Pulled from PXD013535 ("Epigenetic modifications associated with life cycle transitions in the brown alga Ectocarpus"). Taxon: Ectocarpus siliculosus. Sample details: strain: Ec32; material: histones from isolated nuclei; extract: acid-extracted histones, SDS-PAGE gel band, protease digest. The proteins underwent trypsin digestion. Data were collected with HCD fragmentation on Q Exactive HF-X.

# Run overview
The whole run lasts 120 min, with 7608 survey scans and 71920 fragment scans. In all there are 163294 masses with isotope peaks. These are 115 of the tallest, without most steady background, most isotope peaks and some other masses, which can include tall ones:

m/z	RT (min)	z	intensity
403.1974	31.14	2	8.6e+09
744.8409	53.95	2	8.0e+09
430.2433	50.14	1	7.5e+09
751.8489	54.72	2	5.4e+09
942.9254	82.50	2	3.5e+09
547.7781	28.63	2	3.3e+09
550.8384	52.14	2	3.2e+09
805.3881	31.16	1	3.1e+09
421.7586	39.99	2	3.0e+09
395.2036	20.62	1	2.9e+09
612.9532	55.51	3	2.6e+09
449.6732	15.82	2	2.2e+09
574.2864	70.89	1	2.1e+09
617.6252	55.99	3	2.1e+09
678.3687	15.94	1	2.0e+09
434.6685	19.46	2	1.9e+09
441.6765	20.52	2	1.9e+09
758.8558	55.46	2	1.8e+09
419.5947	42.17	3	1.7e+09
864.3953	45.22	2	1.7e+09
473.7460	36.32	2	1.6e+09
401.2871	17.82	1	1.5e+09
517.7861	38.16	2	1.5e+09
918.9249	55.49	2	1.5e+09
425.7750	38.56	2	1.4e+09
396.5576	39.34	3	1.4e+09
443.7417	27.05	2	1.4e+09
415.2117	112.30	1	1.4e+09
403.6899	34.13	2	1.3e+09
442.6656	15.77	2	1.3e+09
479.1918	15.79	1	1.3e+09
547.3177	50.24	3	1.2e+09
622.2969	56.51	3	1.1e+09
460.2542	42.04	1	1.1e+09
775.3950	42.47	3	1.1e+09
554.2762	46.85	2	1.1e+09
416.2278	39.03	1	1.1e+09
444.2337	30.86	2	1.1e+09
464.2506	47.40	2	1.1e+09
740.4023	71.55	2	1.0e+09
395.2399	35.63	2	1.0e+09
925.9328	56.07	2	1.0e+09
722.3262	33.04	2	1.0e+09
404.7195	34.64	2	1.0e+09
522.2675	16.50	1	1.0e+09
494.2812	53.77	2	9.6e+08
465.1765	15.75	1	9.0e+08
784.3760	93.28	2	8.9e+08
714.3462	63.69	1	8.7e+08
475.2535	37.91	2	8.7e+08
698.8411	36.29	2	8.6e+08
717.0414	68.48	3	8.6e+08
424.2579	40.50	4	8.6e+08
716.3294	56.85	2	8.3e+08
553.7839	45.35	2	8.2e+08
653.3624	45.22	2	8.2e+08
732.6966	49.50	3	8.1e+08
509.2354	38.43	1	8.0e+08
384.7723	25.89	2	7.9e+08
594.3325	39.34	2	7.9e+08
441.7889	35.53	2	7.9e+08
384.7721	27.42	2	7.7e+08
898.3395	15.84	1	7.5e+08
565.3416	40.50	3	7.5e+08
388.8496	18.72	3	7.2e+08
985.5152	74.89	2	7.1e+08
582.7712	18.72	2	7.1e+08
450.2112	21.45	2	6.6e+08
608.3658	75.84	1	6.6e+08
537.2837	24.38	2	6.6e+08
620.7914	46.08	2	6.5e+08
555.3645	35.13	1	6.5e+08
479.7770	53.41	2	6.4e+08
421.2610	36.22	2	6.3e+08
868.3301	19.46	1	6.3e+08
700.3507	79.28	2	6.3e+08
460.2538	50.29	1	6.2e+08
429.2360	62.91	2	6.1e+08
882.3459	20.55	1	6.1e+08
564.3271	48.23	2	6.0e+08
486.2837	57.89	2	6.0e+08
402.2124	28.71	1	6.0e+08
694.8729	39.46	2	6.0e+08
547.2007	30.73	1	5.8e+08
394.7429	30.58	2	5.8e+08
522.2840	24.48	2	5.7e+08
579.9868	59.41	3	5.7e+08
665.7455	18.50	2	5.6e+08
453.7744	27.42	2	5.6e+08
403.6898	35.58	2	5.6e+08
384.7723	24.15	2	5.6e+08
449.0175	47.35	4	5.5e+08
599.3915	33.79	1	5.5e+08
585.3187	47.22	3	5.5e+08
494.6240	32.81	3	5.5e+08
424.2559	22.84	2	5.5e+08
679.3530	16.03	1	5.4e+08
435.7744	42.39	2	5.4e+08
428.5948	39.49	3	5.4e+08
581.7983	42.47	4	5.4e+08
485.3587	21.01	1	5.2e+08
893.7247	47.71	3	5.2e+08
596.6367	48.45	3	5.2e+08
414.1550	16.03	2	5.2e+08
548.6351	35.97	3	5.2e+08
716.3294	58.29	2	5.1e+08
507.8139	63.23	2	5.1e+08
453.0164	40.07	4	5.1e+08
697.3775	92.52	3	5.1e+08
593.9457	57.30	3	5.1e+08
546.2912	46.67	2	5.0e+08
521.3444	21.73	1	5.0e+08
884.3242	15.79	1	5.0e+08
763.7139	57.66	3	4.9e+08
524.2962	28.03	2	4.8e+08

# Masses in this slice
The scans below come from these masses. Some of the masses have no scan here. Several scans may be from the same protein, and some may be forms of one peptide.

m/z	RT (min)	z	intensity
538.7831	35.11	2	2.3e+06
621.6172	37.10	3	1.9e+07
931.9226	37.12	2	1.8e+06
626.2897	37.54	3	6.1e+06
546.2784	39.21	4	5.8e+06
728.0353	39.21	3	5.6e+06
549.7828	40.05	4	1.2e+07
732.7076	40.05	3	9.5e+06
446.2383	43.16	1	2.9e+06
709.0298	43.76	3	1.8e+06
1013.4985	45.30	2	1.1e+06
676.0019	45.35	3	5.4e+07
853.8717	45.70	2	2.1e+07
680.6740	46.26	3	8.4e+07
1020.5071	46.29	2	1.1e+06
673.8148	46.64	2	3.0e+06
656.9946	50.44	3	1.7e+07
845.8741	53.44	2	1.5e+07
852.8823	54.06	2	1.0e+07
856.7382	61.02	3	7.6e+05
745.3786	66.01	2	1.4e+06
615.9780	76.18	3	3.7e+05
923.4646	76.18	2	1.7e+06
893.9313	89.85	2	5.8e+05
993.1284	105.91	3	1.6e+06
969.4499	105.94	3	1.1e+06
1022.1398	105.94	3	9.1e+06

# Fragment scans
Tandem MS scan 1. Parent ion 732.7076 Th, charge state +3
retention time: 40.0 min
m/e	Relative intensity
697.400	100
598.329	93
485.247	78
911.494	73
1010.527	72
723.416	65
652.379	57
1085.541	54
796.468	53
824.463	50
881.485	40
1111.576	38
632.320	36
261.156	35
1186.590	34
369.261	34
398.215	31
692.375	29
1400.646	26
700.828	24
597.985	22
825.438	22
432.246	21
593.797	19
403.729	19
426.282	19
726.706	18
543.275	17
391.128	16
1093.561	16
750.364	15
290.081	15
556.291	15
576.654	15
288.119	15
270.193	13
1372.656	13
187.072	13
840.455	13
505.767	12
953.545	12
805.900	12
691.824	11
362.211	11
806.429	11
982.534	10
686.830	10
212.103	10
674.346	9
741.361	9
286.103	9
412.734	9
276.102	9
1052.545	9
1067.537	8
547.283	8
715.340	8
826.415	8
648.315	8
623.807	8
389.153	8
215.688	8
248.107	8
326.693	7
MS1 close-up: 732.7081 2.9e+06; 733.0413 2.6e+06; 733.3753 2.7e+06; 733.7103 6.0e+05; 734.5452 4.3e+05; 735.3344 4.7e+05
Putative peptide: RIVGPEATGETC(cam)D(me)VVISHGGK
Conf.: 99%
Fragment ions:
187.072	int GE
261.156	y3
270.193	b2
288.119	int TGE
290.081	int C(cam)D(me)
326.693	b6++
362.211	b7++
369.261	b3
391.128	int ETC(cam)
398.215	y4
403.729	b8-H2O++
412.734	b8++
426.282	b4
485.247	y5
505.767	b10++
543.275	y10++
547.283	b11-H2O++
556.291	b11++
593.797	y11++
598.329	y6
652.379	b6
686.830	y13++
691.824	b13-H2O++
697.400	y7
700.828	b13++
723.416	b7
726.706	parent-H2O+++
741.361	b14-H2O++
750.364	b14++
796.468	y8
824.463	b8
881.485	b9
982.534	a10
1010.527	b10
1067.537	y10-H2O
1085.541	y10
1093.561	b11-H2O
1111.576	b11
1186.590	y11
1372.656	y13
1400.646	b13

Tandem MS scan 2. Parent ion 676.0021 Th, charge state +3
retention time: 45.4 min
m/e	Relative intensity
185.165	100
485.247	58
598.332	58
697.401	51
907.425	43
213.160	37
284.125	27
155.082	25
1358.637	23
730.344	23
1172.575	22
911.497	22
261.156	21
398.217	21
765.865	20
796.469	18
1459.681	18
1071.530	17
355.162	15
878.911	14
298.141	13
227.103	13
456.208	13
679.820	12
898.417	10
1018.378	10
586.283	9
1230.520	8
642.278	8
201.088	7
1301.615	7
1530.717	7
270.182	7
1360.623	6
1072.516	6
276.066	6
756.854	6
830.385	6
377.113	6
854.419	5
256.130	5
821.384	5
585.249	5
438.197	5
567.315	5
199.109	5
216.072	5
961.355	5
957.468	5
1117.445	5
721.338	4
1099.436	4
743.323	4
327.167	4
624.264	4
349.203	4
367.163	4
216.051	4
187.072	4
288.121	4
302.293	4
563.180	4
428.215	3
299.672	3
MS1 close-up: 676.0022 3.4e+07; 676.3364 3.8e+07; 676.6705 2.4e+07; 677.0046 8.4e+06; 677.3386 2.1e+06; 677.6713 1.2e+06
Against scan 1, this peptide measures about 170.12 Da lighter. The peaks in common include scan 1's y3, y4, y5, y6, y7 and y8. Moved by the same mass: scan 1's b13 to 1230.520 (b12 here).
Putative peptide: IVGPEATGETC(cam)DVVISHGGK
Conf.: 99%
Fragment ions:
155.082	int GP
185.165	a2
187.072	int GE
199.109	int PE-CO
201.088	int EA
213.160	b2
227.103	int PE
261.156	y3
270.182	b3
276.066	int C(cam)D
284.125	int GPE
288.121	int TGE
298.141	int PEA
299.672	y6++
349.203	y7++
355.162	int GPEA
377.113	int TC(cam)D
398.217	y4
456.208	int PEATG
485.247	y5
567.315	b6
585.249	int PEATGE
598.332	y6
679.820	y13++
697.401	y7
721.338	y14-H2O++
730.344	y14++
756.854	y15-H2O++
765.865	y15++
796.469	y8
821.384	y16-H2O++
830.385	y16++
854.419	b9
878.911	y17++
898.417	y18-H2O++
907.425	y18++
911.497	y9
1071.530	y10
1172.575	y11
1230.520	b12
1301.615	y12
1358.637	y13
1459.681	y14
1530.717	y15

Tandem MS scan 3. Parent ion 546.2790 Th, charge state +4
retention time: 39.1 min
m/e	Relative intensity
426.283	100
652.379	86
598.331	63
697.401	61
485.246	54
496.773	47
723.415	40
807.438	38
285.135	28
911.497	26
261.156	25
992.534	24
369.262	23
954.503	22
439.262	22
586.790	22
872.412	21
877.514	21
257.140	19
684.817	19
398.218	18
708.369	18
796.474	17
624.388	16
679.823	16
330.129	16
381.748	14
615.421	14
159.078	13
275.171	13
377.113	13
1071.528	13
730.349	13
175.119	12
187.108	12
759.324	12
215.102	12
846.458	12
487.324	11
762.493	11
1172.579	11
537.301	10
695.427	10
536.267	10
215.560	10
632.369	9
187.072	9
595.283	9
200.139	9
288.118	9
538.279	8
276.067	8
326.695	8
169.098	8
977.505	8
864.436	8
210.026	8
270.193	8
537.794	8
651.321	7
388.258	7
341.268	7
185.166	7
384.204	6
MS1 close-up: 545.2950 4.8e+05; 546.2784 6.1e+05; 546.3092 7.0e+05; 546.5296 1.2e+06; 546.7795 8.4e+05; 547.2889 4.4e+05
Against scan 1, the neutral mass is about 14.01 Da lighter. Recurring here: that scan's b6++, b7, y3, y4, y5, y6, y7 and y8. Shifted by that mass, divided by the ion's charge: that scan's y10 to 1071.528, y10++ to 536.267, y11 to 1172.579, y11++ to 586.790, y13++ to 679.823.
Putative peptide: RIVGPEATGETC(cam)DVVISHGGK
Conf.: 99%
Fragment ions:
159.078	int TG
187.072	int GE
187.108	y2-NH3
261.156	y3
270.193	b2
276.067	int C(cam)D
288.118	int TGE
326.695	b6++
341.268	a3
369.262	b3
377.113	int TC(cam)D
398.218	y4
426.283	b4
485.246	y5
536.267	y10++
586.790	y11++
598.331	y6
624.388	a6
652.379	b6
679.823	y13++
684.817	b13-H2O++
697.401	y7
723.415	b7
730.349	y14++
796.474	y8
807.438	b8-NH3
911.497	y9
1071.528	y10
1172.579	y11
Probably mixed in: VDDFKVIGAK, 2+, precursor 546.31. Ions: b2 215.102, y3 275.171, b3 330.129, y4 388.258, y5 487.324, y6 615.421, y7 762.493, y8 877.514

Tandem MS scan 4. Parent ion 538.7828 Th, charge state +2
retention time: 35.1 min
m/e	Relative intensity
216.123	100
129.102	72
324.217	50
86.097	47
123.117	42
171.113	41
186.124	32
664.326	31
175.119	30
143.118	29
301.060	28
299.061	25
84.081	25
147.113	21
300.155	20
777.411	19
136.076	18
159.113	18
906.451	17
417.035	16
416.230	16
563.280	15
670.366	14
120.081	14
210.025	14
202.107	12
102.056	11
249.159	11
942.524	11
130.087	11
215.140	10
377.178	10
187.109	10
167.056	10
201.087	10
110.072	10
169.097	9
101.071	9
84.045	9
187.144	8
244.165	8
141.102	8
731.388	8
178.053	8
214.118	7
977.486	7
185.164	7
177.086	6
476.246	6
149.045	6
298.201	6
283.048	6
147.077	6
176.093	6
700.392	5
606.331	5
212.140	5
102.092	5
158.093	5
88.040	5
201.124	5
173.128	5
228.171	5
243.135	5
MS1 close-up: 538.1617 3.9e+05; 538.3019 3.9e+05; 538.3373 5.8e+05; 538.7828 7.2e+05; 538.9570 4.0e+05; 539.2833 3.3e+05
Putative peptide: VAELTSVSDR
Conf.: 99%
Fragment ions:
84.045	immonium E-H2O
86.097	immonium L/I
88.040	immonium D
102.056	immonium E
143.118	a2
158.093	y1-NH3
171.113	b2
175.119	y1
300.155	b3
377.178	y3
476.246	y4
563.280	y5
664.326	y6
700.392	b7
777.411	y7
906.451	y8
977.486	y9

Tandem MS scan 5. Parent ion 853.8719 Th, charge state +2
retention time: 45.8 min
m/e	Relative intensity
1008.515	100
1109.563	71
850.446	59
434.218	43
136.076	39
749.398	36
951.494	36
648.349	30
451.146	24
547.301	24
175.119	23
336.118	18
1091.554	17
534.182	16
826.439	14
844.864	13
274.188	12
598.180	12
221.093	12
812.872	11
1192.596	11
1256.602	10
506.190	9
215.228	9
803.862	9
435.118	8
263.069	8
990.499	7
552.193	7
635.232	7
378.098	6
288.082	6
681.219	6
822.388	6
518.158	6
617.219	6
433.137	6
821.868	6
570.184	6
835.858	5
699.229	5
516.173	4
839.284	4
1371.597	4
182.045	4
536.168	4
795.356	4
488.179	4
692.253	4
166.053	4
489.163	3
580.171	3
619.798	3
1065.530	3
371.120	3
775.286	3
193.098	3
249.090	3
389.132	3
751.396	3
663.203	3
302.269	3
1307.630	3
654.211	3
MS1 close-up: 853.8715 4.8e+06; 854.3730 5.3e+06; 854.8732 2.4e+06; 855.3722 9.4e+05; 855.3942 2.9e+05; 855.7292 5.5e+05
Putative peptide: YGDDM(ox)TGTTTTLC(cam)VR
Conf.: 99%
Fragment ions:
136.076	immonium Y
175.119	y1
193.098	a2
221.093	b2
249.090	int M(ox)T
263.069	int DM(ox)
274.188	y2
288.082	int GDD
336.118	b3
378.098	int DDM(ox)
433.137	b4-H2O
434.218	y3
435.118	int GDDM(ox)
451.146	b4
534.182	b5-CH4SO
547.301	y4
570.184	a5
580.171	b5-H2O
598.180	b5
619.798	y11-H2O++
635.232	b6-CH4SO
648.349	y5
681.219	b6-H2O
692.253	b7-CH4SO
699.229	b6
749.398	y6
821.868	parent-CH4SO++
839.284	b8-H2O
844.864	parent-H2O++
850.446	y7
951.494	y8
990.499	y9-H2O
1008.515	y9
1091.554	y10-H2O
1109.563	y10
1192.596	y11-CH4SO
1256.602	y11
1307.630	y12-CH4SO

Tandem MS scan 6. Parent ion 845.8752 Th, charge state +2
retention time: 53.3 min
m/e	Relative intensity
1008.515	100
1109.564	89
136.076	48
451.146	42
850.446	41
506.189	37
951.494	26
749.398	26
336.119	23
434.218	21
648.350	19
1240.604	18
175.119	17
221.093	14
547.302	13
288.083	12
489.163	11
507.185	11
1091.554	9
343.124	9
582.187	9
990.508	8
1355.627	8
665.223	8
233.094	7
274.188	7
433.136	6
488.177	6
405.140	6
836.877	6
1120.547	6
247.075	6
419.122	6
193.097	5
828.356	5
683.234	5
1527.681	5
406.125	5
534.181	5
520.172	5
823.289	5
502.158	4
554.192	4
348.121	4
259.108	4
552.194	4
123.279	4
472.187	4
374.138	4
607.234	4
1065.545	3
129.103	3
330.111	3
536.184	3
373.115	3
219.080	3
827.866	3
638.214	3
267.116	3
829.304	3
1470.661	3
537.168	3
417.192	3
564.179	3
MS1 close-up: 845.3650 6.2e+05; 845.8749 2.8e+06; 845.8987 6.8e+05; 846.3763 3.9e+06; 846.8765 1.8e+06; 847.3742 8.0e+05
Relative to scan 5, this peptide measures about 15.99 Da lighter. Recurring here: that scan's y3, y4, y5, y6, y7, y8, y9 and y10. Moved by the same mass: scan 5's b5 to 582.187, b6 to 683.234, y11 to 1240.604.
Putative peptide: YGDDMTGTTTTLC(cam)VR
Conf.: 99%
Fragment ions:
136.076	immonium Y
175.119	y1
193.097	a2
219.080	int DM-CO
221.093	b2
233.094	int MT
247.075	int DM
274.188	y2
288.083	int GDD
330.111	int DMT-H2O
336.119	b3
348.121	int DMT
417.192	y3-NH3
419.122	int GDDM
433.136	b4-H2O
434.218	y3
451.146	b4
547.302	y4
554.192	a5
564.179	b5-H2O
582.187	b5
648.350	y5
665.223	b6-H2O
683.234	b6
749.398	y6
823.289	b8-H2O
836.877	parent-H2O++
850.446	y7
951.494	y8
990.508	y9-H2O
1008.515	y9
1091.554	y10-H2O
1109.564	y10
1240.604	y11
1355.627	y12
1470.661	y13
1527.681	y14

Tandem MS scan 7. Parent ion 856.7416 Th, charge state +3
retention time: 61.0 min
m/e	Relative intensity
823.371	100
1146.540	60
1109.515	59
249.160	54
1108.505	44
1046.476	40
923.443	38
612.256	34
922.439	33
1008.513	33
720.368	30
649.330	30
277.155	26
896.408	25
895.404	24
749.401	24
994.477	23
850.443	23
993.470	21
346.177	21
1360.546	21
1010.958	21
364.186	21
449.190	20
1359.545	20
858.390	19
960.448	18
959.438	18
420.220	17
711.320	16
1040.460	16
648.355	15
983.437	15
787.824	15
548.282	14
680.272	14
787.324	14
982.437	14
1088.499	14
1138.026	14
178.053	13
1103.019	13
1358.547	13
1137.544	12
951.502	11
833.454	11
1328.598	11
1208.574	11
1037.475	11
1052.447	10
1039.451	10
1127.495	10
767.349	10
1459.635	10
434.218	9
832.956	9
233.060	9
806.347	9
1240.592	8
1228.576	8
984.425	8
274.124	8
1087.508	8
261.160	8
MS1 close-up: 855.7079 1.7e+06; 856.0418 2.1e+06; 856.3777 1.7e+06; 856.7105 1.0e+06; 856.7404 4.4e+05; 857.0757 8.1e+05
Compared with scan 6, this peptide measures about 877.47 Da heavier. The peaks in common include scan 6's y3, y5, y6, y7, y8, y9 and y11. Moved by the same mass: that scan's b4 to 1328.598 (b12 here), b5 to 1459.635 (b13 here).
Putative peptide: LYSIASSRYGDDMTGTTTTLC(cam)VR
Conf.: 99%
Fragment ions:
249.160	a2
277.155	b2
346.177	b3-H2O
364.186	b3
434.218	y3
648.355	y5
749.401	y6
850.443	y7
951.502	y8
1008.513	y9
1010.958	y18++
1037.475	y19-H2O++
1046.476	y19++
1103.019	y20++
1138.026	y21-NH3++
1146.540	y21++
1240.592	y11
1328.598	b12
1459.635	b13

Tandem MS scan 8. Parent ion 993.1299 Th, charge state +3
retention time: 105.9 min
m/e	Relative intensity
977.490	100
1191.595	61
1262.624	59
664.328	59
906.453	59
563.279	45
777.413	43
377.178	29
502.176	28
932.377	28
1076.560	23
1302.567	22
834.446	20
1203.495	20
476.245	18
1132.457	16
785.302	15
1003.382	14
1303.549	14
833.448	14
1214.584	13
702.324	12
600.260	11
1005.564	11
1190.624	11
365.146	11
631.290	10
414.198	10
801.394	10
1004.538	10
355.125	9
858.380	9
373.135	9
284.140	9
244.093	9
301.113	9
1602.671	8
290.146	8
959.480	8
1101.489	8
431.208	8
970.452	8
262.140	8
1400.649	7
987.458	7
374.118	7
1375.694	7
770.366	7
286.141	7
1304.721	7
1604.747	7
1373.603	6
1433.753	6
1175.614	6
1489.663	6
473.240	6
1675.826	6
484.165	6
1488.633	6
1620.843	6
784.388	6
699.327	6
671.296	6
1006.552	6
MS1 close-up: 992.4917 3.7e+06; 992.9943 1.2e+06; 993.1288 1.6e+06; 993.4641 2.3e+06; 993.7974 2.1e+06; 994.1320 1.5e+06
Compared with scan 4, the neutral mass is about 1900.82 Da heavier. Recurring here: that scan's y3, y4, y5, y6, y7, y8 and y9.
Putative peptide: AGDEEPWFAEAVADNLADVAELTSVSDR
Conf.: 99%
Fragment ions:
244.093	b3
284.140	int PW
286.141	int VAD
290.146	y2
301.113	int ADN
355.125	b4-H2O
373.135	b4
374.118	int DEE
377.178	y3
414.198	int ADNL
431.208	int PWF
476.245	y4
484.165	b5-H2O
502.176	b5
563.279	y5
631.290	int PWFAE
664.328	y6
702.324	int PWFAEA
777.413	y7
785.302	b7
906.453	y8
932.377	b8
959.480	y9-H2O
977.490	y9
987.458	parent-NH3+++
1076.560	y10
1132.457	b10
1191.595	y11
1203.495	b11
1262.624	y12
1302.567	b12
1373.603	b13
1375.694	y13
1488.633	b14
1602.671	b15
1675.826	y16

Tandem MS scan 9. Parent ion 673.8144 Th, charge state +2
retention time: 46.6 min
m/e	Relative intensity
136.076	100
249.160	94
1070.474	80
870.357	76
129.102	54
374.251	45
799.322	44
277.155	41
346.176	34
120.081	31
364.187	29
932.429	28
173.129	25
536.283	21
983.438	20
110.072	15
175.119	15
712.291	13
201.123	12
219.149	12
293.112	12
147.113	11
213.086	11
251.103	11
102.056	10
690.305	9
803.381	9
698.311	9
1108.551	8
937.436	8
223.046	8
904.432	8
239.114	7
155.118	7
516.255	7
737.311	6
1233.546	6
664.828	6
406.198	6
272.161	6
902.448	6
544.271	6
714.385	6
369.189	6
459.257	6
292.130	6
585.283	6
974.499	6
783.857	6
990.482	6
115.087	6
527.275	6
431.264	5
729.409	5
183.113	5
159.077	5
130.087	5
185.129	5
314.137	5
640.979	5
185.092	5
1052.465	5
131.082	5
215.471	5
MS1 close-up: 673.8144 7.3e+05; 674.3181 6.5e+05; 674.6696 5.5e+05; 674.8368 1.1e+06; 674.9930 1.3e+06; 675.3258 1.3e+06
Putative peptide: LYSIASSRYGDD
Conf.: 99%
Fragment ions:
131.082	int AS-CO
136.076	immonium Y
159.077	int AS
173.129	int SI-CO
183.113	int SI-H2O
185.129	int IA
201.123	int SI
249.160	a2
251.103	int YS
272.161	int SIA
277.155	b2
346.176	b3-H2O
364.187	b3
459.257	b4-H2O
712.291	y6
799.322	y7
870.357	y8
983.438	y9
1052.465	y10-H2O
1070.474	y10
1233.546	y11

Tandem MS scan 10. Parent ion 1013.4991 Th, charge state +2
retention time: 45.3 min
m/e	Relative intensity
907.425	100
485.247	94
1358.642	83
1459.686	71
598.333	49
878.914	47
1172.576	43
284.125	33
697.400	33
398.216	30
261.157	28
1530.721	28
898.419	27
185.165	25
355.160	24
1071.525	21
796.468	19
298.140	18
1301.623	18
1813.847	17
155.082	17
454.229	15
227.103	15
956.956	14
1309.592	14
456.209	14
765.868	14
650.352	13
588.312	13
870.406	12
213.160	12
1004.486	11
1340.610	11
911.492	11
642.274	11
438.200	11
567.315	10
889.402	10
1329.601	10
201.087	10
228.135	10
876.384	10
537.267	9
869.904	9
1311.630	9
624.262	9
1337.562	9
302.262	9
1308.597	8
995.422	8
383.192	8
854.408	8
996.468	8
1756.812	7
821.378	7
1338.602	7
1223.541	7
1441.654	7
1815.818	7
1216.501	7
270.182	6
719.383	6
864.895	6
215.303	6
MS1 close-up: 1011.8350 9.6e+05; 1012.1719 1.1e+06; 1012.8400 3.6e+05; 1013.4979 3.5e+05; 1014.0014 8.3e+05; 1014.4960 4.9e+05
The same neutral mass as scan 2, in a different charge state and at about the same time. The peaks in common include scan 2's y11, y12, y13, y14, y15, y15++, y17++ and y18++.
Putative peptide: IVGPEATGETC(cam)DVVISHGGK
Conf.: 99%
Fragment ions:
155.082	int GP
185.165	a2
201.087	int EA
213.160	b2
227.103	int PE
261.157	y3
270.182	b3
284.125	int GPE
298.140	int PEA
355.160	int GPEA
383.192	int VGPE
398.216	y4
456.209	int PEATG
485.247	y5
567.315	b6
598.333	y6
650.352	b7-H2O
697.400	y7
765.868	y15++
796.468	y8
821.378	y16-H2O++
869.904	y17-H2O++
870.406	y17-NH3++
878.914	y17++
898.419	y18-H2O++
907.425	y18++
911.492	y9
956.956	y19++
1004.486	parent-H2O++
1071.525	y10
1172.576	y11
1301.623	y12
1329.601	b13
1358.642	y13
1459.686	y14
1530.721	y15
1756.812	y17
1813.847	y18

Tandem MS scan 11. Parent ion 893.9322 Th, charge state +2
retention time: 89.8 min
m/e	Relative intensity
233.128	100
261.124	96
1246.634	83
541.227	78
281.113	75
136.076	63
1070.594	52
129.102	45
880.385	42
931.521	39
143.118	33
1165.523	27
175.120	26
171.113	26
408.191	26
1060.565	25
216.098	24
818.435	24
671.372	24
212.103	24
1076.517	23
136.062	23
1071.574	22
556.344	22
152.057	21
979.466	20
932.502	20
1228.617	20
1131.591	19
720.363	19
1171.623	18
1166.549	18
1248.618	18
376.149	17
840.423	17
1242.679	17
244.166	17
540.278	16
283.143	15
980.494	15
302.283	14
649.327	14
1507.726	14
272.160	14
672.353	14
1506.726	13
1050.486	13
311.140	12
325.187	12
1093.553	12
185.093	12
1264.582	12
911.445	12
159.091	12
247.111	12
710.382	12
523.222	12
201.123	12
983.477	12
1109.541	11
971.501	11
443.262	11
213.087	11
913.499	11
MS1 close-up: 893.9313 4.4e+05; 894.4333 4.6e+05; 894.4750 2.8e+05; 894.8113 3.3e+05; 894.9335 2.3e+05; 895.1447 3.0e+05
Putative peptide: GLSGKLDFLEADPYFD
Conf.: 99%
Fragment ions:
136.076	immonium Y
143.118	a2
171.113	b2
281.113	y2
376.149	int DPY
408.191	int PYF
443.262	b5
523.222	y4-H2O
541.227	y4
556.344	b6
671.372	b7
672.353	b13++
818.435	b8
913.499	b9-H2O
931.521	b9
1060.565	b10
1131.591	b11
1228.617	b12-H2O
1246.634	b12
1506.726	b14
1507.726	b14 M+1

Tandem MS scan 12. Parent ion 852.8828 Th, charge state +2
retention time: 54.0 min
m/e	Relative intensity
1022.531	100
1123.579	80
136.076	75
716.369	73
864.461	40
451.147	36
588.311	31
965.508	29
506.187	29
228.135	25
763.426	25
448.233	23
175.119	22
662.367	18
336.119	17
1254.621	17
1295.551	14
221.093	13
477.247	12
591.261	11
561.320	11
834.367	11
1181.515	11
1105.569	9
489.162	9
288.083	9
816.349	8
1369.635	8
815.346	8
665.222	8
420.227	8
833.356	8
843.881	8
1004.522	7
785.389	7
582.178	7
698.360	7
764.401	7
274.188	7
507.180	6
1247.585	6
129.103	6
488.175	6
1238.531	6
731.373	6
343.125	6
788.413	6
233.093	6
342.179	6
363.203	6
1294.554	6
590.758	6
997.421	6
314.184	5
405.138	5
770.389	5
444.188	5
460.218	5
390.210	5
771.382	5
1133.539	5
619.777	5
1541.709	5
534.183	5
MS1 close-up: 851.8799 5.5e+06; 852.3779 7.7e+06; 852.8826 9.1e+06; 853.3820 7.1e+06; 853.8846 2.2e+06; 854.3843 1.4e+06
Against scan 6, the neutral mass is about 14.02 Da heavier. Shared peaks include scan 6's b2, b3 and b4. Shifted by that mass: that scan's y3 to 448.233, y4 to 561.320, y5 to 662.367, y7 to 864.461, y8 to 965.508.
Putative peptide: YGDDMTGTTTTLC(cam)VR(me)
Conf.: 99%
Fragment ions:
136.076	immonium Y
221.093	b2
288.083	int GDD
336.119	b3
448.233	y3
451.147	b4
561.320	y4
662.367	y5
665.222	b6-H2O
843.881	parent-H2O++
864.461	y7
965.508	y8
1004.522	y9-H2O
1022.531	y9
1105.569	y10-H2O
1123.579	y10
1254.621	y11
1369.635	y12
1541.709	y14

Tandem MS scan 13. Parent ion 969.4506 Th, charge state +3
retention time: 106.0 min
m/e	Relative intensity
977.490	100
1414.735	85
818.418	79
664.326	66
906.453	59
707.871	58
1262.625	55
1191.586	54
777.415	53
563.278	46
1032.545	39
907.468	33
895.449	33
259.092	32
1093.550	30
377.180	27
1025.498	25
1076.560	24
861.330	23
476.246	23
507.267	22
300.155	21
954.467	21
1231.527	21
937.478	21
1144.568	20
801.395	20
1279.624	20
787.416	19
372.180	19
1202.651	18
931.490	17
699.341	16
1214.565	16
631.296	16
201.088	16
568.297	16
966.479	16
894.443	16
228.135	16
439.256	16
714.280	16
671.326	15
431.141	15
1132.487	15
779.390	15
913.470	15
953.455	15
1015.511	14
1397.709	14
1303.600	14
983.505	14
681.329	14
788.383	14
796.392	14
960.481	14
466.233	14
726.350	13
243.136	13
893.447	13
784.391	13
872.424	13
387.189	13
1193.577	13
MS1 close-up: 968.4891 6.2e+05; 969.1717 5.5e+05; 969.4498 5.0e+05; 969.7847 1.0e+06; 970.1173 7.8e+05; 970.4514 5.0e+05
Relative to scan 8, the neutral mass is about 71.04 Da lighter. The two peak together, so the shorter may have broken off the longer in the ion source. The peaks in common include that scan's y5, y6, y7, y8, y9, y10, y11 and y12. Shifted by that mass: scan 8's b5 to 431.141 (b4 here), b7 to 714.280 (b6 here), b12 to 1231.527 (b11 here).
Putative peptide: GDEEPWFAEAVADNLADVAELTSVSDR
Conf.: 99%
Fragment ions:
300.155	int EAV
377.180	y3
431.141	b4
476.246	y4
563.278	y5
664.326	y6
714.280	b6
777.415	y7
906.453	y8
977.490	y9
1076.560	y10
1191.586	y11
1231.527	b11
1262.625	y12

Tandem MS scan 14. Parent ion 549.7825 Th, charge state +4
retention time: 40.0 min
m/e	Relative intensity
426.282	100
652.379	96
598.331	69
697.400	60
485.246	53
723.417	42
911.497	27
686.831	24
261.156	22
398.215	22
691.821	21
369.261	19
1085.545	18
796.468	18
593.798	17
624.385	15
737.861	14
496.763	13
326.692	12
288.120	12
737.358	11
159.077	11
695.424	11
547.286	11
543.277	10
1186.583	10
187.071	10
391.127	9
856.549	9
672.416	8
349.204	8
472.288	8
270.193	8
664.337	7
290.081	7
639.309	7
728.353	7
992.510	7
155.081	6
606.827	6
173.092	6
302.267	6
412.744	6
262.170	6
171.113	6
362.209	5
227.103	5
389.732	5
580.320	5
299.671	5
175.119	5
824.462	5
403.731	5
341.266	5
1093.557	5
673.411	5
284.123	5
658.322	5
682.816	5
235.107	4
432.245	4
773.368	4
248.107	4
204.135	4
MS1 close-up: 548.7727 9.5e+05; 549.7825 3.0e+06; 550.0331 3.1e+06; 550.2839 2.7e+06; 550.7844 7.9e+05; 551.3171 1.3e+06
The same neutral mass as scan 1, at another charge and at about the same time. Shared peaks include scan 1's y6, y7, y8, y10, y10++, y11, y11++ and y13++.
Putative peptide: RIVGPEATGETC(cam)D(me)VVISHGGK
Conf.: 99%
Fragment ions:
155.081	int GP
159.077	int TG
173.092	int AT
187.071	int GE
204.135	y2
227.103	int PE
261.156	y3
262.170	b5++
270.193	b2
284.123	int GPE
288.120	int TGE
290.081	int C(cam)D(me)
299.671	y6++
326.692	b6++
341.266	a3
349.204	y7++
362.209	b7++
369.261	b3
389.732	y8-H2O++
391.127	int ETC(cam)
398.215	y4
403.731	b8-H2O++
426.282	b4
432.245	b9-H2O++
485.246	y5
496.763	b10-H2O++
543.277	y10++
547.286	b11-H2O++
580.320	y6-H2O
593.798	y11++
598.331	y6
624.385	a6
652.379	b6
658.322	y12++
686.831	y13++
691.821	b13-H2O++
695.424	a7
697.400	y7
723.417	b7
728.353	y14-H2O++
737.358	y14++
737.861	y14++ M+1
796.468	y8
824.462	b8
992.510	b10-H2O
1085.545	y10
1093.557	b11-H2O
1186.583	y11

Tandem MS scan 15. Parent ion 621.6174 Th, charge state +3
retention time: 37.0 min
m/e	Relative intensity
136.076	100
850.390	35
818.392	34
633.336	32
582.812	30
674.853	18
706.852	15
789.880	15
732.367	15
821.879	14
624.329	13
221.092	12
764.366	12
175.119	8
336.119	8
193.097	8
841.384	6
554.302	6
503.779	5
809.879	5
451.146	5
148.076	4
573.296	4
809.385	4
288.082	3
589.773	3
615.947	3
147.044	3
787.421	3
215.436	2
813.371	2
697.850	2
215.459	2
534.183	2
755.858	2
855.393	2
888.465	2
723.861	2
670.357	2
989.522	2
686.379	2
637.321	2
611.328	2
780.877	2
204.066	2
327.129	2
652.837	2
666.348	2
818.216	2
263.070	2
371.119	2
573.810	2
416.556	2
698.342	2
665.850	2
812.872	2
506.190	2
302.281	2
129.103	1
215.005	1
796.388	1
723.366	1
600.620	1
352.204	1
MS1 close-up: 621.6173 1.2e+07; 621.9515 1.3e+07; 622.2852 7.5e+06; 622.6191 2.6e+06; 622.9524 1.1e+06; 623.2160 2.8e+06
Relative to scan 5, the neutral mass is about 156.10 Da heavier. The peaks in common include that scan's b2, b3, b4 and y1.
Putative peptide: YGDDM(ox)TGTTTTLC(cam)VRR
Conf.: 99%
Fragment ions:
136.076	immonium Y
175.119	y1
193.097	a2
221.092	b2
263.070	int DM(ox)
288.082	int GDD
336.119	b3
352.204	y5++
451.146	b4
503.779	y8++
534.183	b5-CH4SO
554.302	y9++
573.296	y4-NH3
573.810	y10-H2O++
582.812	y10++
615.947	parent-NH3+++
624.329	y11-H2O++
633.336	y11++
674.853	y12-CH4SO++
686.379	y5-NH3
697.850	y12-H2O++
698.342	y12-NH3++
706.852	y12++
732.367	y13-CH4SO++
755.858	y13-NH3++
764.366	y13++
787.421	y6-NH3
789.880	y14-CH4SO++
812.872	y14-H2O++
813.371	y14-NH3++
818.392	y15-CH4SO++
821.879	y14++
841.384	y15-H2O++
850.390	y15++
888.465	y7-NH3
989.522	y8-NH3

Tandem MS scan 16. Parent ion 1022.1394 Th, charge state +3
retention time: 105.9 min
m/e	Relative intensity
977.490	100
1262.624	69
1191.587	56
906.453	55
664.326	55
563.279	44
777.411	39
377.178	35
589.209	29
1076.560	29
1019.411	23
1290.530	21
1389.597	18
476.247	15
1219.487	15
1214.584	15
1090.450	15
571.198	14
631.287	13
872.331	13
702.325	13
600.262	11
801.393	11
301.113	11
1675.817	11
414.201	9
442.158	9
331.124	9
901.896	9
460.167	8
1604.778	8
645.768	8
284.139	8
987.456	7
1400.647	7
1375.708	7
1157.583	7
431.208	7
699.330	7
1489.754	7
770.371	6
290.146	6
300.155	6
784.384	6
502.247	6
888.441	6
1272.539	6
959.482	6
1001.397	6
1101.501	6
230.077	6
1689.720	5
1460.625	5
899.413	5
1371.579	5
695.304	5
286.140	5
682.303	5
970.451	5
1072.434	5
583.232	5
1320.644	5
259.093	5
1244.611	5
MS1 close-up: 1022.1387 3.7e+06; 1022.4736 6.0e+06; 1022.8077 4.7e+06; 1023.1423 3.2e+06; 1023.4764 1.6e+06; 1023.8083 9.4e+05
Compared with scan 8, the neutral mass is about 87.03 Da heavier. The two peak together, so the shorter may have broken off the longer in the ion source. Shared peaks include scan 8's y7, y8, y9, y10, y11, y12, y13 and y16. Moved by the same mass: that scan's b3 to 331.124 (b4 here), b4 to 460.167 (b5 here), b5 to 589.209 (b6 here), b8 to 1019.411 (b9 here), b10 to 1219.487 (b11 here).
Putative peptide: SAGDEEPWFAEAVADNLADVAELTSVSDR
Conf.: 99%
Fragment ions:
230.077	int DN
259.093	int EE
284.139	int PW
286.140	int VAD
290.146	y2
300.155	int EAV
301.113	int ADN
331.124	b4
377.178	y3
414.201	int ADNL
431.208	int PWF
442.158	b5-H2O
460.167	b5
476.247	y4
502.247	int PWFA
563.279	y5
571.198	b6-H2O
589.209	b6
631.287	int PWFAE
664.326	y6
702.325	int PWFAEA
777.411	y7
888.441	y8-H2O
906.453	y8
959.482	y9-H2O
977.490	y9
1001.397	b9-H2O
1019.411	b9
1072.434	b10-H2O
1076.560	y10
1090.450	b10
1191.587	y11
1219.487	b11
1244.611	y12-H2O
1262.624	y12
1290.530	b12
1371.579	b13-H2O
1375.708	y13
1389.597	b13
1460.625	b14
1489.754	y14
1604.778	y15
1675.817	y16

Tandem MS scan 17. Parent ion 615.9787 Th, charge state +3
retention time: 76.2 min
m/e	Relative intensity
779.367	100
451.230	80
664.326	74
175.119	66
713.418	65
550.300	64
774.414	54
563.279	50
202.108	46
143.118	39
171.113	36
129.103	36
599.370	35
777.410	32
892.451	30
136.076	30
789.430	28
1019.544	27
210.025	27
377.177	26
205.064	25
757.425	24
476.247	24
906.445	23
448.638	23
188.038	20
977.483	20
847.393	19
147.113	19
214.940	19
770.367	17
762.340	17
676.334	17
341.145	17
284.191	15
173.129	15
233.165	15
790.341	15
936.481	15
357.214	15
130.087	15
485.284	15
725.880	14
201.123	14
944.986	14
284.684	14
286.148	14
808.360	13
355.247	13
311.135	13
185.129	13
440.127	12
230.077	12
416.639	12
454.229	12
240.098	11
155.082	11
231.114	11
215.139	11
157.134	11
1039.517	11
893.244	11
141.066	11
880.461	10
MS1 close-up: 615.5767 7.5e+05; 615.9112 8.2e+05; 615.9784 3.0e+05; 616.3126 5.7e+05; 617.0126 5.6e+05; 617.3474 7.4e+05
Relative to scan 4, this peptide measures about 769.36 Da heavier. The peaks in common include scan 4's y1, y3, y4, y5, y6, y7, y8 and y9.
Putative peptide: AVADNLADVAELTSVSDR
Conf.: 99%
Fragment ions:
143.118	a2
171.113	b2
175.119	y1
377.177	y3
476.247	y4
563.279	y5
664.326	y6
770.367	b8
777.410	y7
906.445	y8
977.483	y9

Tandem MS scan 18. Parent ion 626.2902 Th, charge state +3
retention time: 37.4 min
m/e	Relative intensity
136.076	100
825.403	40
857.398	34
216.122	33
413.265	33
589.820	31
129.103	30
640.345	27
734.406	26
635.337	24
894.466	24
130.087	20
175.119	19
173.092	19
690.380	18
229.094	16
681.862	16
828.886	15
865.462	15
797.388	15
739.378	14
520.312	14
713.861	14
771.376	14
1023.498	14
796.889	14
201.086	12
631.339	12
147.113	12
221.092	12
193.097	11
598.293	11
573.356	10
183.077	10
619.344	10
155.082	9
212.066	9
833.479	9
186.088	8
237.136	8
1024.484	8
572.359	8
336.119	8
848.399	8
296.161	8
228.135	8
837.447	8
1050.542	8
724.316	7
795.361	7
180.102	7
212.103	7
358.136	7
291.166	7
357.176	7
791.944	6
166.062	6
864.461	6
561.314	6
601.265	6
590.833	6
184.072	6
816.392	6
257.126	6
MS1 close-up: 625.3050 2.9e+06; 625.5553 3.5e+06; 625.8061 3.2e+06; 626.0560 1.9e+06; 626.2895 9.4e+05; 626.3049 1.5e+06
Compared with scan 15, this peptide measures about 14.02 Da heavier. Recurring here: scan 15's b2, b3 and y1. Shifted by that mass, divided by the ion's charge: scan 15's y9++ to 561.314, y10++ to 589.820, y11++ to 640.345, y12++ to 713.861, y13++ to 771.376.
Putative peptide: YGDDM(ox)TGTTTTLC(cam)VR(me)R
Conf.: 99%
Fragment ions:
136.076	immonium Y
175.119	y1
193.097	a2
221.092	b2
336.119	b3
561.314	y9++
589.820	y10++
631.339	y11-H2O++
640.345	y11++
681.862	y12-CH4SO++
713.861	y12++
739.378	y13-CH4SO++
771.376	y13++
796.889	y14-CH4SO++
797.388	y14-CH4SO++ M+1
825.403	y15-CH4SO++
828.886	y14++
848.399	y15-H2O++
857.398	y15++

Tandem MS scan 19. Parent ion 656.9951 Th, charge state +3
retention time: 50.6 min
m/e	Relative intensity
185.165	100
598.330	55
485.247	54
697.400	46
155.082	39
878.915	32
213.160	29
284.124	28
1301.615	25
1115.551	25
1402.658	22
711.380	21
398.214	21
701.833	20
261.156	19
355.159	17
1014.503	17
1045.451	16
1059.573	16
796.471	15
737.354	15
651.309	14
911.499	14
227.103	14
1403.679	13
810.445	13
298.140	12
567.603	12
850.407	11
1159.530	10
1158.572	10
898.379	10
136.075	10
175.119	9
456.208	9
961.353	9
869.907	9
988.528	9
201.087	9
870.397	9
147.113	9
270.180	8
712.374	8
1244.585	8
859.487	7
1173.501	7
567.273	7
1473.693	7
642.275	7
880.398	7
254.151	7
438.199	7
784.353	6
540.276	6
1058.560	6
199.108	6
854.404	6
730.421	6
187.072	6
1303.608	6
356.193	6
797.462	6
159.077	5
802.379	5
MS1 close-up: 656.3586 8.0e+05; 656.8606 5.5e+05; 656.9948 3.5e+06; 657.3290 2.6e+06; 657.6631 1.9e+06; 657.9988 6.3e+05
Against scan 10, this peptide measures about 57.02 Da lighter. Shared peaks include that scan's b3, y3, y4, y5, y6, y7, y8 and y9. Shifted by that mass: that scan's y10 to 1014.503, y11 to 1115.551, y12 to 1244.585, y13 to 1301.615, y14 to 1402.658.
Putative peptide: IVGPEATGETCDVVISHGGK
Conf.: 99%
Fragment ions:
147.113	y1
155.082	int GP
159.077	int TG
185.165	a2
187.072	int GE
199.108	int PE-CO
201.087	int EA
213.160	b2
227.103	int PE
254.151	int VGP
261.156	y3
270.180	b3
284.124	int GPE
298.140	int PEA
355.159	int GPEA
398.214	y4
456.208	int PEATG
485.247	y5
567.273	y17+++
567.603	y17+++ M+1
598.330	y6
651.309	y13++
697.400	y7
701.833	y14++
737.354	y15++
796.471	y8
850.407	y17++
869.907	y18-H2O++
870.397	y18-NH3++
878.915	y18++
911.499	y9
1014.503	y10
1115.551	y11
1173.501	b12
1244.585	y12
1301.615	y13
1402.658	y14
1473.693	y15

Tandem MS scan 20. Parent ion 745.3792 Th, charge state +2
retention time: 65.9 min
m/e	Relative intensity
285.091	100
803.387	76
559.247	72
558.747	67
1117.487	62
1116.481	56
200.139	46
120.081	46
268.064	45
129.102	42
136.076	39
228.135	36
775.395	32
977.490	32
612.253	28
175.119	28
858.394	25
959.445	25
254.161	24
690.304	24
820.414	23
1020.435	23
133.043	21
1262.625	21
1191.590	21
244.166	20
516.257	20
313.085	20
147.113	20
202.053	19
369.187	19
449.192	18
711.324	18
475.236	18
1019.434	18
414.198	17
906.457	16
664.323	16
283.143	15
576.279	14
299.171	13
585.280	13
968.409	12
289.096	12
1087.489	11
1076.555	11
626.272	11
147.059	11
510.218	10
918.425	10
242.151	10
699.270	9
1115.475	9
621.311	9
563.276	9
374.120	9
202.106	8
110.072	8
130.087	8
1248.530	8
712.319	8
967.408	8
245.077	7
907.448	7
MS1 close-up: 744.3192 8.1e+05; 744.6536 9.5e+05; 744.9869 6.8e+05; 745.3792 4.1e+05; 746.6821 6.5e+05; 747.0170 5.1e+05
Compared with scan 17, this peptide measures about 356.17 Da lighter. The peaks in common include that scan's y1, y5, y6, y8 and y9. Shifted by that mass: that scan's b8 to 414.198 (b4 here).
Putative peptide: NLADVAELTSVSDR
Conf.: 99%
Fragment ions:
175.119	y1
200.139	a2
228.135	b2
299.171	b3
414.198	b4
563.276	y5
664.323	y6
906.457	y8
977.490	y9
1076.555	y10
1191.590	y11
1262.625	y12

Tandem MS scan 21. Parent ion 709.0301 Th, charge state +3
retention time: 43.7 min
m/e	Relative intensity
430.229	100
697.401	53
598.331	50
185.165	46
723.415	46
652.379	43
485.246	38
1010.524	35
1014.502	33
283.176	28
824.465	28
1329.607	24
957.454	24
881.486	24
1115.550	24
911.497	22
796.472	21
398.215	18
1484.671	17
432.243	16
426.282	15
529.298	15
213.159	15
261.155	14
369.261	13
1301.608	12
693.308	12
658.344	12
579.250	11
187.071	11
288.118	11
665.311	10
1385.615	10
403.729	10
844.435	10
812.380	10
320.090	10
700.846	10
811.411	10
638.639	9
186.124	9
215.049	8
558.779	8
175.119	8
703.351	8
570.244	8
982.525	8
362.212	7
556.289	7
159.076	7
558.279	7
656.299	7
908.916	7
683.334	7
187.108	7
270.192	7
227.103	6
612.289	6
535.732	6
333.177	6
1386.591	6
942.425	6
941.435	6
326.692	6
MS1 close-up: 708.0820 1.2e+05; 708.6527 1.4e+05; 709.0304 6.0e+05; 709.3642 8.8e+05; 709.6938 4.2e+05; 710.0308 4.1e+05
Against scan 3, the neutral mass is about 57.02 Da lighter. Recurring here: scan 3's b7, y3, y4, y5, y6, y7, y8 and y9. Shifted by that mass, divided by the ion's charge: scan 3's y10 to 1014.502, y11 to 1115.550, y11++ to 558.279.
Putative peptide: RIVGPEATGETCDVVISHGGK
Conf.: 99%
Fragment ions:
159.076	int TG
185.165	int IV-CO
186.124	y2-H2O
187.071	int GE
187.108	y2-NH3
213.159	int IV
227.103	int PE
261.155	y3
270.192	b2
288.118	int TGE
320.090	int TCD
326.692	b6++
362.212	b7++
369.261	b3
398.215	y4
403.729	b8-H2O++
426.282	b4
432.243	b9-H2O++
485.246	y5
556.289	b11++
558.279	y11++
558.779	y11++ M+1
598.331	y6
652.379	b6
656.299	b13-H2O++
665.311	b13++
697.401	y7
703.351	parent-NH3+++
723.415	b7
796.472	y8
824.465	b8
881.486	b9
911.497	y9
982.525	a10
1010.524	b10
1014.502	y10
1115.550	y11
1301.608	y13
1329.607	b13

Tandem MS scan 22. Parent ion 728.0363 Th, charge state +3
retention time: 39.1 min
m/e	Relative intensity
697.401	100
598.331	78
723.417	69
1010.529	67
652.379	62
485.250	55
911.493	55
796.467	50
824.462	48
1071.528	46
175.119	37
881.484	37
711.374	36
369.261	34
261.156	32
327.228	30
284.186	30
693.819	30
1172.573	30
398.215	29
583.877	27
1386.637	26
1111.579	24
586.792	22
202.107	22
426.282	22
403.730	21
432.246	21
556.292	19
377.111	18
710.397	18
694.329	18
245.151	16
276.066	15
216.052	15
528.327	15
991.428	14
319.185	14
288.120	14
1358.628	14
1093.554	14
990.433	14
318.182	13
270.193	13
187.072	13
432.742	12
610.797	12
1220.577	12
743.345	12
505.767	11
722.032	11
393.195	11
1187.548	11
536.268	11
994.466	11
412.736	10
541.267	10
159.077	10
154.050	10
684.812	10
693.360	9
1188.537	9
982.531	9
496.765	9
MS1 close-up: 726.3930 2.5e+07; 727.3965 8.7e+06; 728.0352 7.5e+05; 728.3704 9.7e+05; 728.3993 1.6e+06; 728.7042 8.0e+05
Same neutral mass as scan 3, in a different charge state and at about the same time. The peaks in common include that scan's y6, y7, y8, y9, y10, y10++, y11 and y11++.
Putative peptide: RIVGPEATGETC(cam)DVVISHGGK
Conf.: 99%
Fragment ions:
159.077	int TG
187.072	int GE
261.156	y3
270.193	b2
276.066	int C(cam)D
288.120	int TGE
318.182	b6-NH3++
369.261	b3
377.111	int TC(cam)D
398.215	y4
403.730	b8-H2O++
412.736	b8++
426.282	b4
432.246	b9-H2O++
485.250	y5
496.765	b10-H2O++
505.767	b10++
536.268	y10++
556.292	b11++
586.792	y11++
598.331	y6
652.379	b6
684.812	b13-H2O++
693.819	b13++
697.401	y7
722.032	parent-H2O+++
723.417	b7
743.345	b14++
796.467	y8
824.462	b8
881.484	b9
911.493	y9
982.531	a10
1010.529	b10
1071.528	y10
1093.554	b11-H2O
1111.579	b11
1172.573	y11
1358.628	y13
1386.637	b13

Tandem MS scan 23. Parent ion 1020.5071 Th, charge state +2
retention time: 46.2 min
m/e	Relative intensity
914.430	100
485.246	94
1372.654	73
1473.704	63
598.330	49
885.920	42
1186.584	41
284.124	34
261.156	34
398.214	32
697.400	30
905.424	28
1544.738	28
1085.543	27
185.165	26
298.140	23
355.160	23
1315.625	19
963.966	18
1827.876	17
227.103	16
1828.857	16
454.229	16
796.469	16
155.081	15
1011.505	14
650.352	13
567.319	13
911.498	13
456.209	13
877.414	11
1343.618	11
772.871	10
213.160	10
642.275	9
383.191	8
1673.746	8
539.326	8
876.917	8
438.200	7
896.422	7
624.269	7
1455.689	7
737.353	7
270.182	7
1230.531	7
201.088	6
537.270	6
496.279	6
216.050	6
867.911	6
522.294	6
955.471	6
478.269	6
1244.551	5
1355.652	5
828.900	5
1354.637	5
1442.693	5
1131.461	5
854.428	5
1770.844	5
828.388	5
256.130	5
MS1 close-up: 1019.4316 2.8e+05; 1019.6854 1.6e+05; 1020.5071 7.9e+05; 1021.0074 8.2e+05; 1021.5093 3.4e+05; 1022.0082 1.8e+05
Against scan 2, the neutral mass is about 14.02 Da heavier. The peaks in common include scan 2's b9, y3, y4, y5, y6, y7, y8 and y9. Shifted by that mass: scan 2's b12 to 1244.551, y10 to 1085.543, y11 to 1186.584, y12 to 1315.625, y13 to 1372.654.
Putative peptide: IVGPEATGETC(pam)DVVISHGGK
Conf.: 90%
Fragment ions:
155.081	int GP
185.165	a2
201.088	int EA
213.160	b2
227.103	int PE
261.156	y3
270.182	b3
284.124	int GPE
298.140	int PEA
355.160	int GPEA
383.191	int VGPE
398.214	y4
456.209	int PEATG
478.269	b5-H2O
485.246	y5
496.279	b5
567.319	b6
598.330	y6
650.352	b7-H2O
697.400	y7
737.353	y14++
772.871	y15++
796.469	y8
828.388	y16-H2O++
854.428	b9
876.917	y17-H2O++
877.414	y17-NH3++
885.920	y17++
905.424	y18-H2O++
911.498	y9
914.430	y18++
955.471	b10
963.966	y19++
1011.505	parent-H2O++
1085.543	y10
1186.584	y11
1244.551	b12
1315.625	y12
1343.618	b13
1354.637	y13-H2O
1355.652	y13-H2O M+1
1372.654	y13
1442.693	b14
1455.689	y14-H2O
1473.704	y14
1544.738	y15
1770.844	y17
1827.876	y18

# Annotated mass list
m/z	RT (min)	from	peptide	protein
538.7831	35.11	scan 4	VAELTSVSDR	ferredoxin--NADP(+) reductase (D8LCX8)
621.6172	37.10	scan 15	YGDDM(ox)TGTTTTLC(cam)VRR	ferredoxin--NADP(+) reductase (D8LCX8)
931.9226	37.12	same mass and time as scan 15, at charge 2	YGDDM(ox)TGTTTTLC(cam)VRR	ferredoxin--NADP(+) reductase (D8LCX8)
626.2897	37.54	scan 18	YGDDM(ox)TGTTTTLC(cam)VR(me)R	ferredoxin--NADP(+) reductase (D8LCX8)
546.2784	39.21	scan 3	RIVGPEATGETC(cam)DVVISHGGK	ferredoxin--NADP(+) reductase (D8LCX8)
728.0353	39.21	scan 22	RIVGPEATGETC(cam)DVVISHGGK	ferredoxin--NADP(+) reductase (D8LCX8)
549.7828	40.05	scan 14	RIVGPEATGETC(cam)D(me)VVISHGGK	ferredoxin--NADP(+) reductase (D8LCX8)
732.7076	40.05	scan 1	RIVGPEATGETC(cam)D(me)VVISHGGK	ferredoxin--NADP(+) reductase (D8LCX8)
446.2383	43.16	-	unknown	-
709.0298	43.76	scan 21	RIVGPEATGETCDVVISHGGK	ferredoxin--NADP(+) reductase (D8LCX8)
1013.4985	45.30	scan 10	IVGPEATGETC(cam)DVVISHGGK	ferredoxin--NADP(+) reductase (D8LCX8)
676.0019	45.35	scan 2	IVGPEATGETC(cam)DVVISHGGK	ferredoxin--NADP(+) reductase (D8LCX8)
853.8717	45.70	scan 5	YGDDM(ox)TGTTTTLC(cam)VR	ferredoxin--NADP(+) reductase (D8LCX8)
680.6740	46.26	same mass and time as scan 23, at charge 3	IVGPEATGETC(pam)DVVISHGGK	ferredoxin--NADP(+) reductase (D8LCX8)
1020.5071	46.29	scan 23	IVGPEATGETC(pam)DVVISHGGK	ferredoxin--NADP(+) reductase (D8LCX8)
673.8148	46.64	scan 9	LYSIASSRYGDD	ferredoxin--NADP(+) reductase (D8LCX8)
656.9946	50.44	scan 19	IVGPEATGETCDVVISHGGK	ferredoxin--NADP(+) reductase (D8LCX8)
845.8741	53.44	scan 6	YGDDMTGTTTTLC(cam)VR	ferredoxin--NADP(+) reductase (D8LCX8)
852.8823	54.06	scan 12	YGDDMTGTTTTLC(cam)VR(me)	ferredoxin--NADP(+) reductase (D8LCX8)
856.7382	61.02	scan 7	LYSIASSRYGDDMTGTTTTLC(cam)VR	ferredoxin--NADP(+) reductase (D8LCX8)
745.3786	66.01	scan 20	NLADVAELTSVSDR	ferredoxin--NADP(+) reductase (D8LCX8)
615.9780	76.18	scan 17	AVADNLADVAELTSVSDR	ferredoxin--NADP(+) reductase (D8LCX8)
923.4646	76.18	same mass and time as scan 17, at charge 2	AVADNLADVAELTSVSDR	ferredoxin--NADP(+) reductase (D8LCX8)
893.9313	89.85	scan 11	GLSGKLDFLEADPYFD	ferredoxin--NADP(+) reductase (D8LCX8)
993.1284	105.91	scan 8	AGDEEPWFAEAVADNLADVAELTSVSDR	ferredoxin--NADP(+) reductase (D8LCX8)
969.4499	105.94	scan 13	GDEEPWFAEAVADNLADVAELTSVSDR	ferredoxin--NADP(+) reductase (D8LCX8)
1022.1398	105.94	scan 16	SAGDEEPWFAEAVADNLADVAELTSVSDR	ferredoxin--NADP(+) reductase (D8LCX8)

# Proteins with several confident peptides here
- Scans 1, 2, 3, 4, 5, 6, 7, 8, 9, 10, 11, 12, 13, 14, 15, 16, 17, 18, 19, 20, 21, 22 and 23: 13 peptides of ferredoxin--NADP(+) reductase (Esi_0112_0005, D8LCX8). These scans cover residues 44-88, 112-132 and 160-183 of its 414 residues.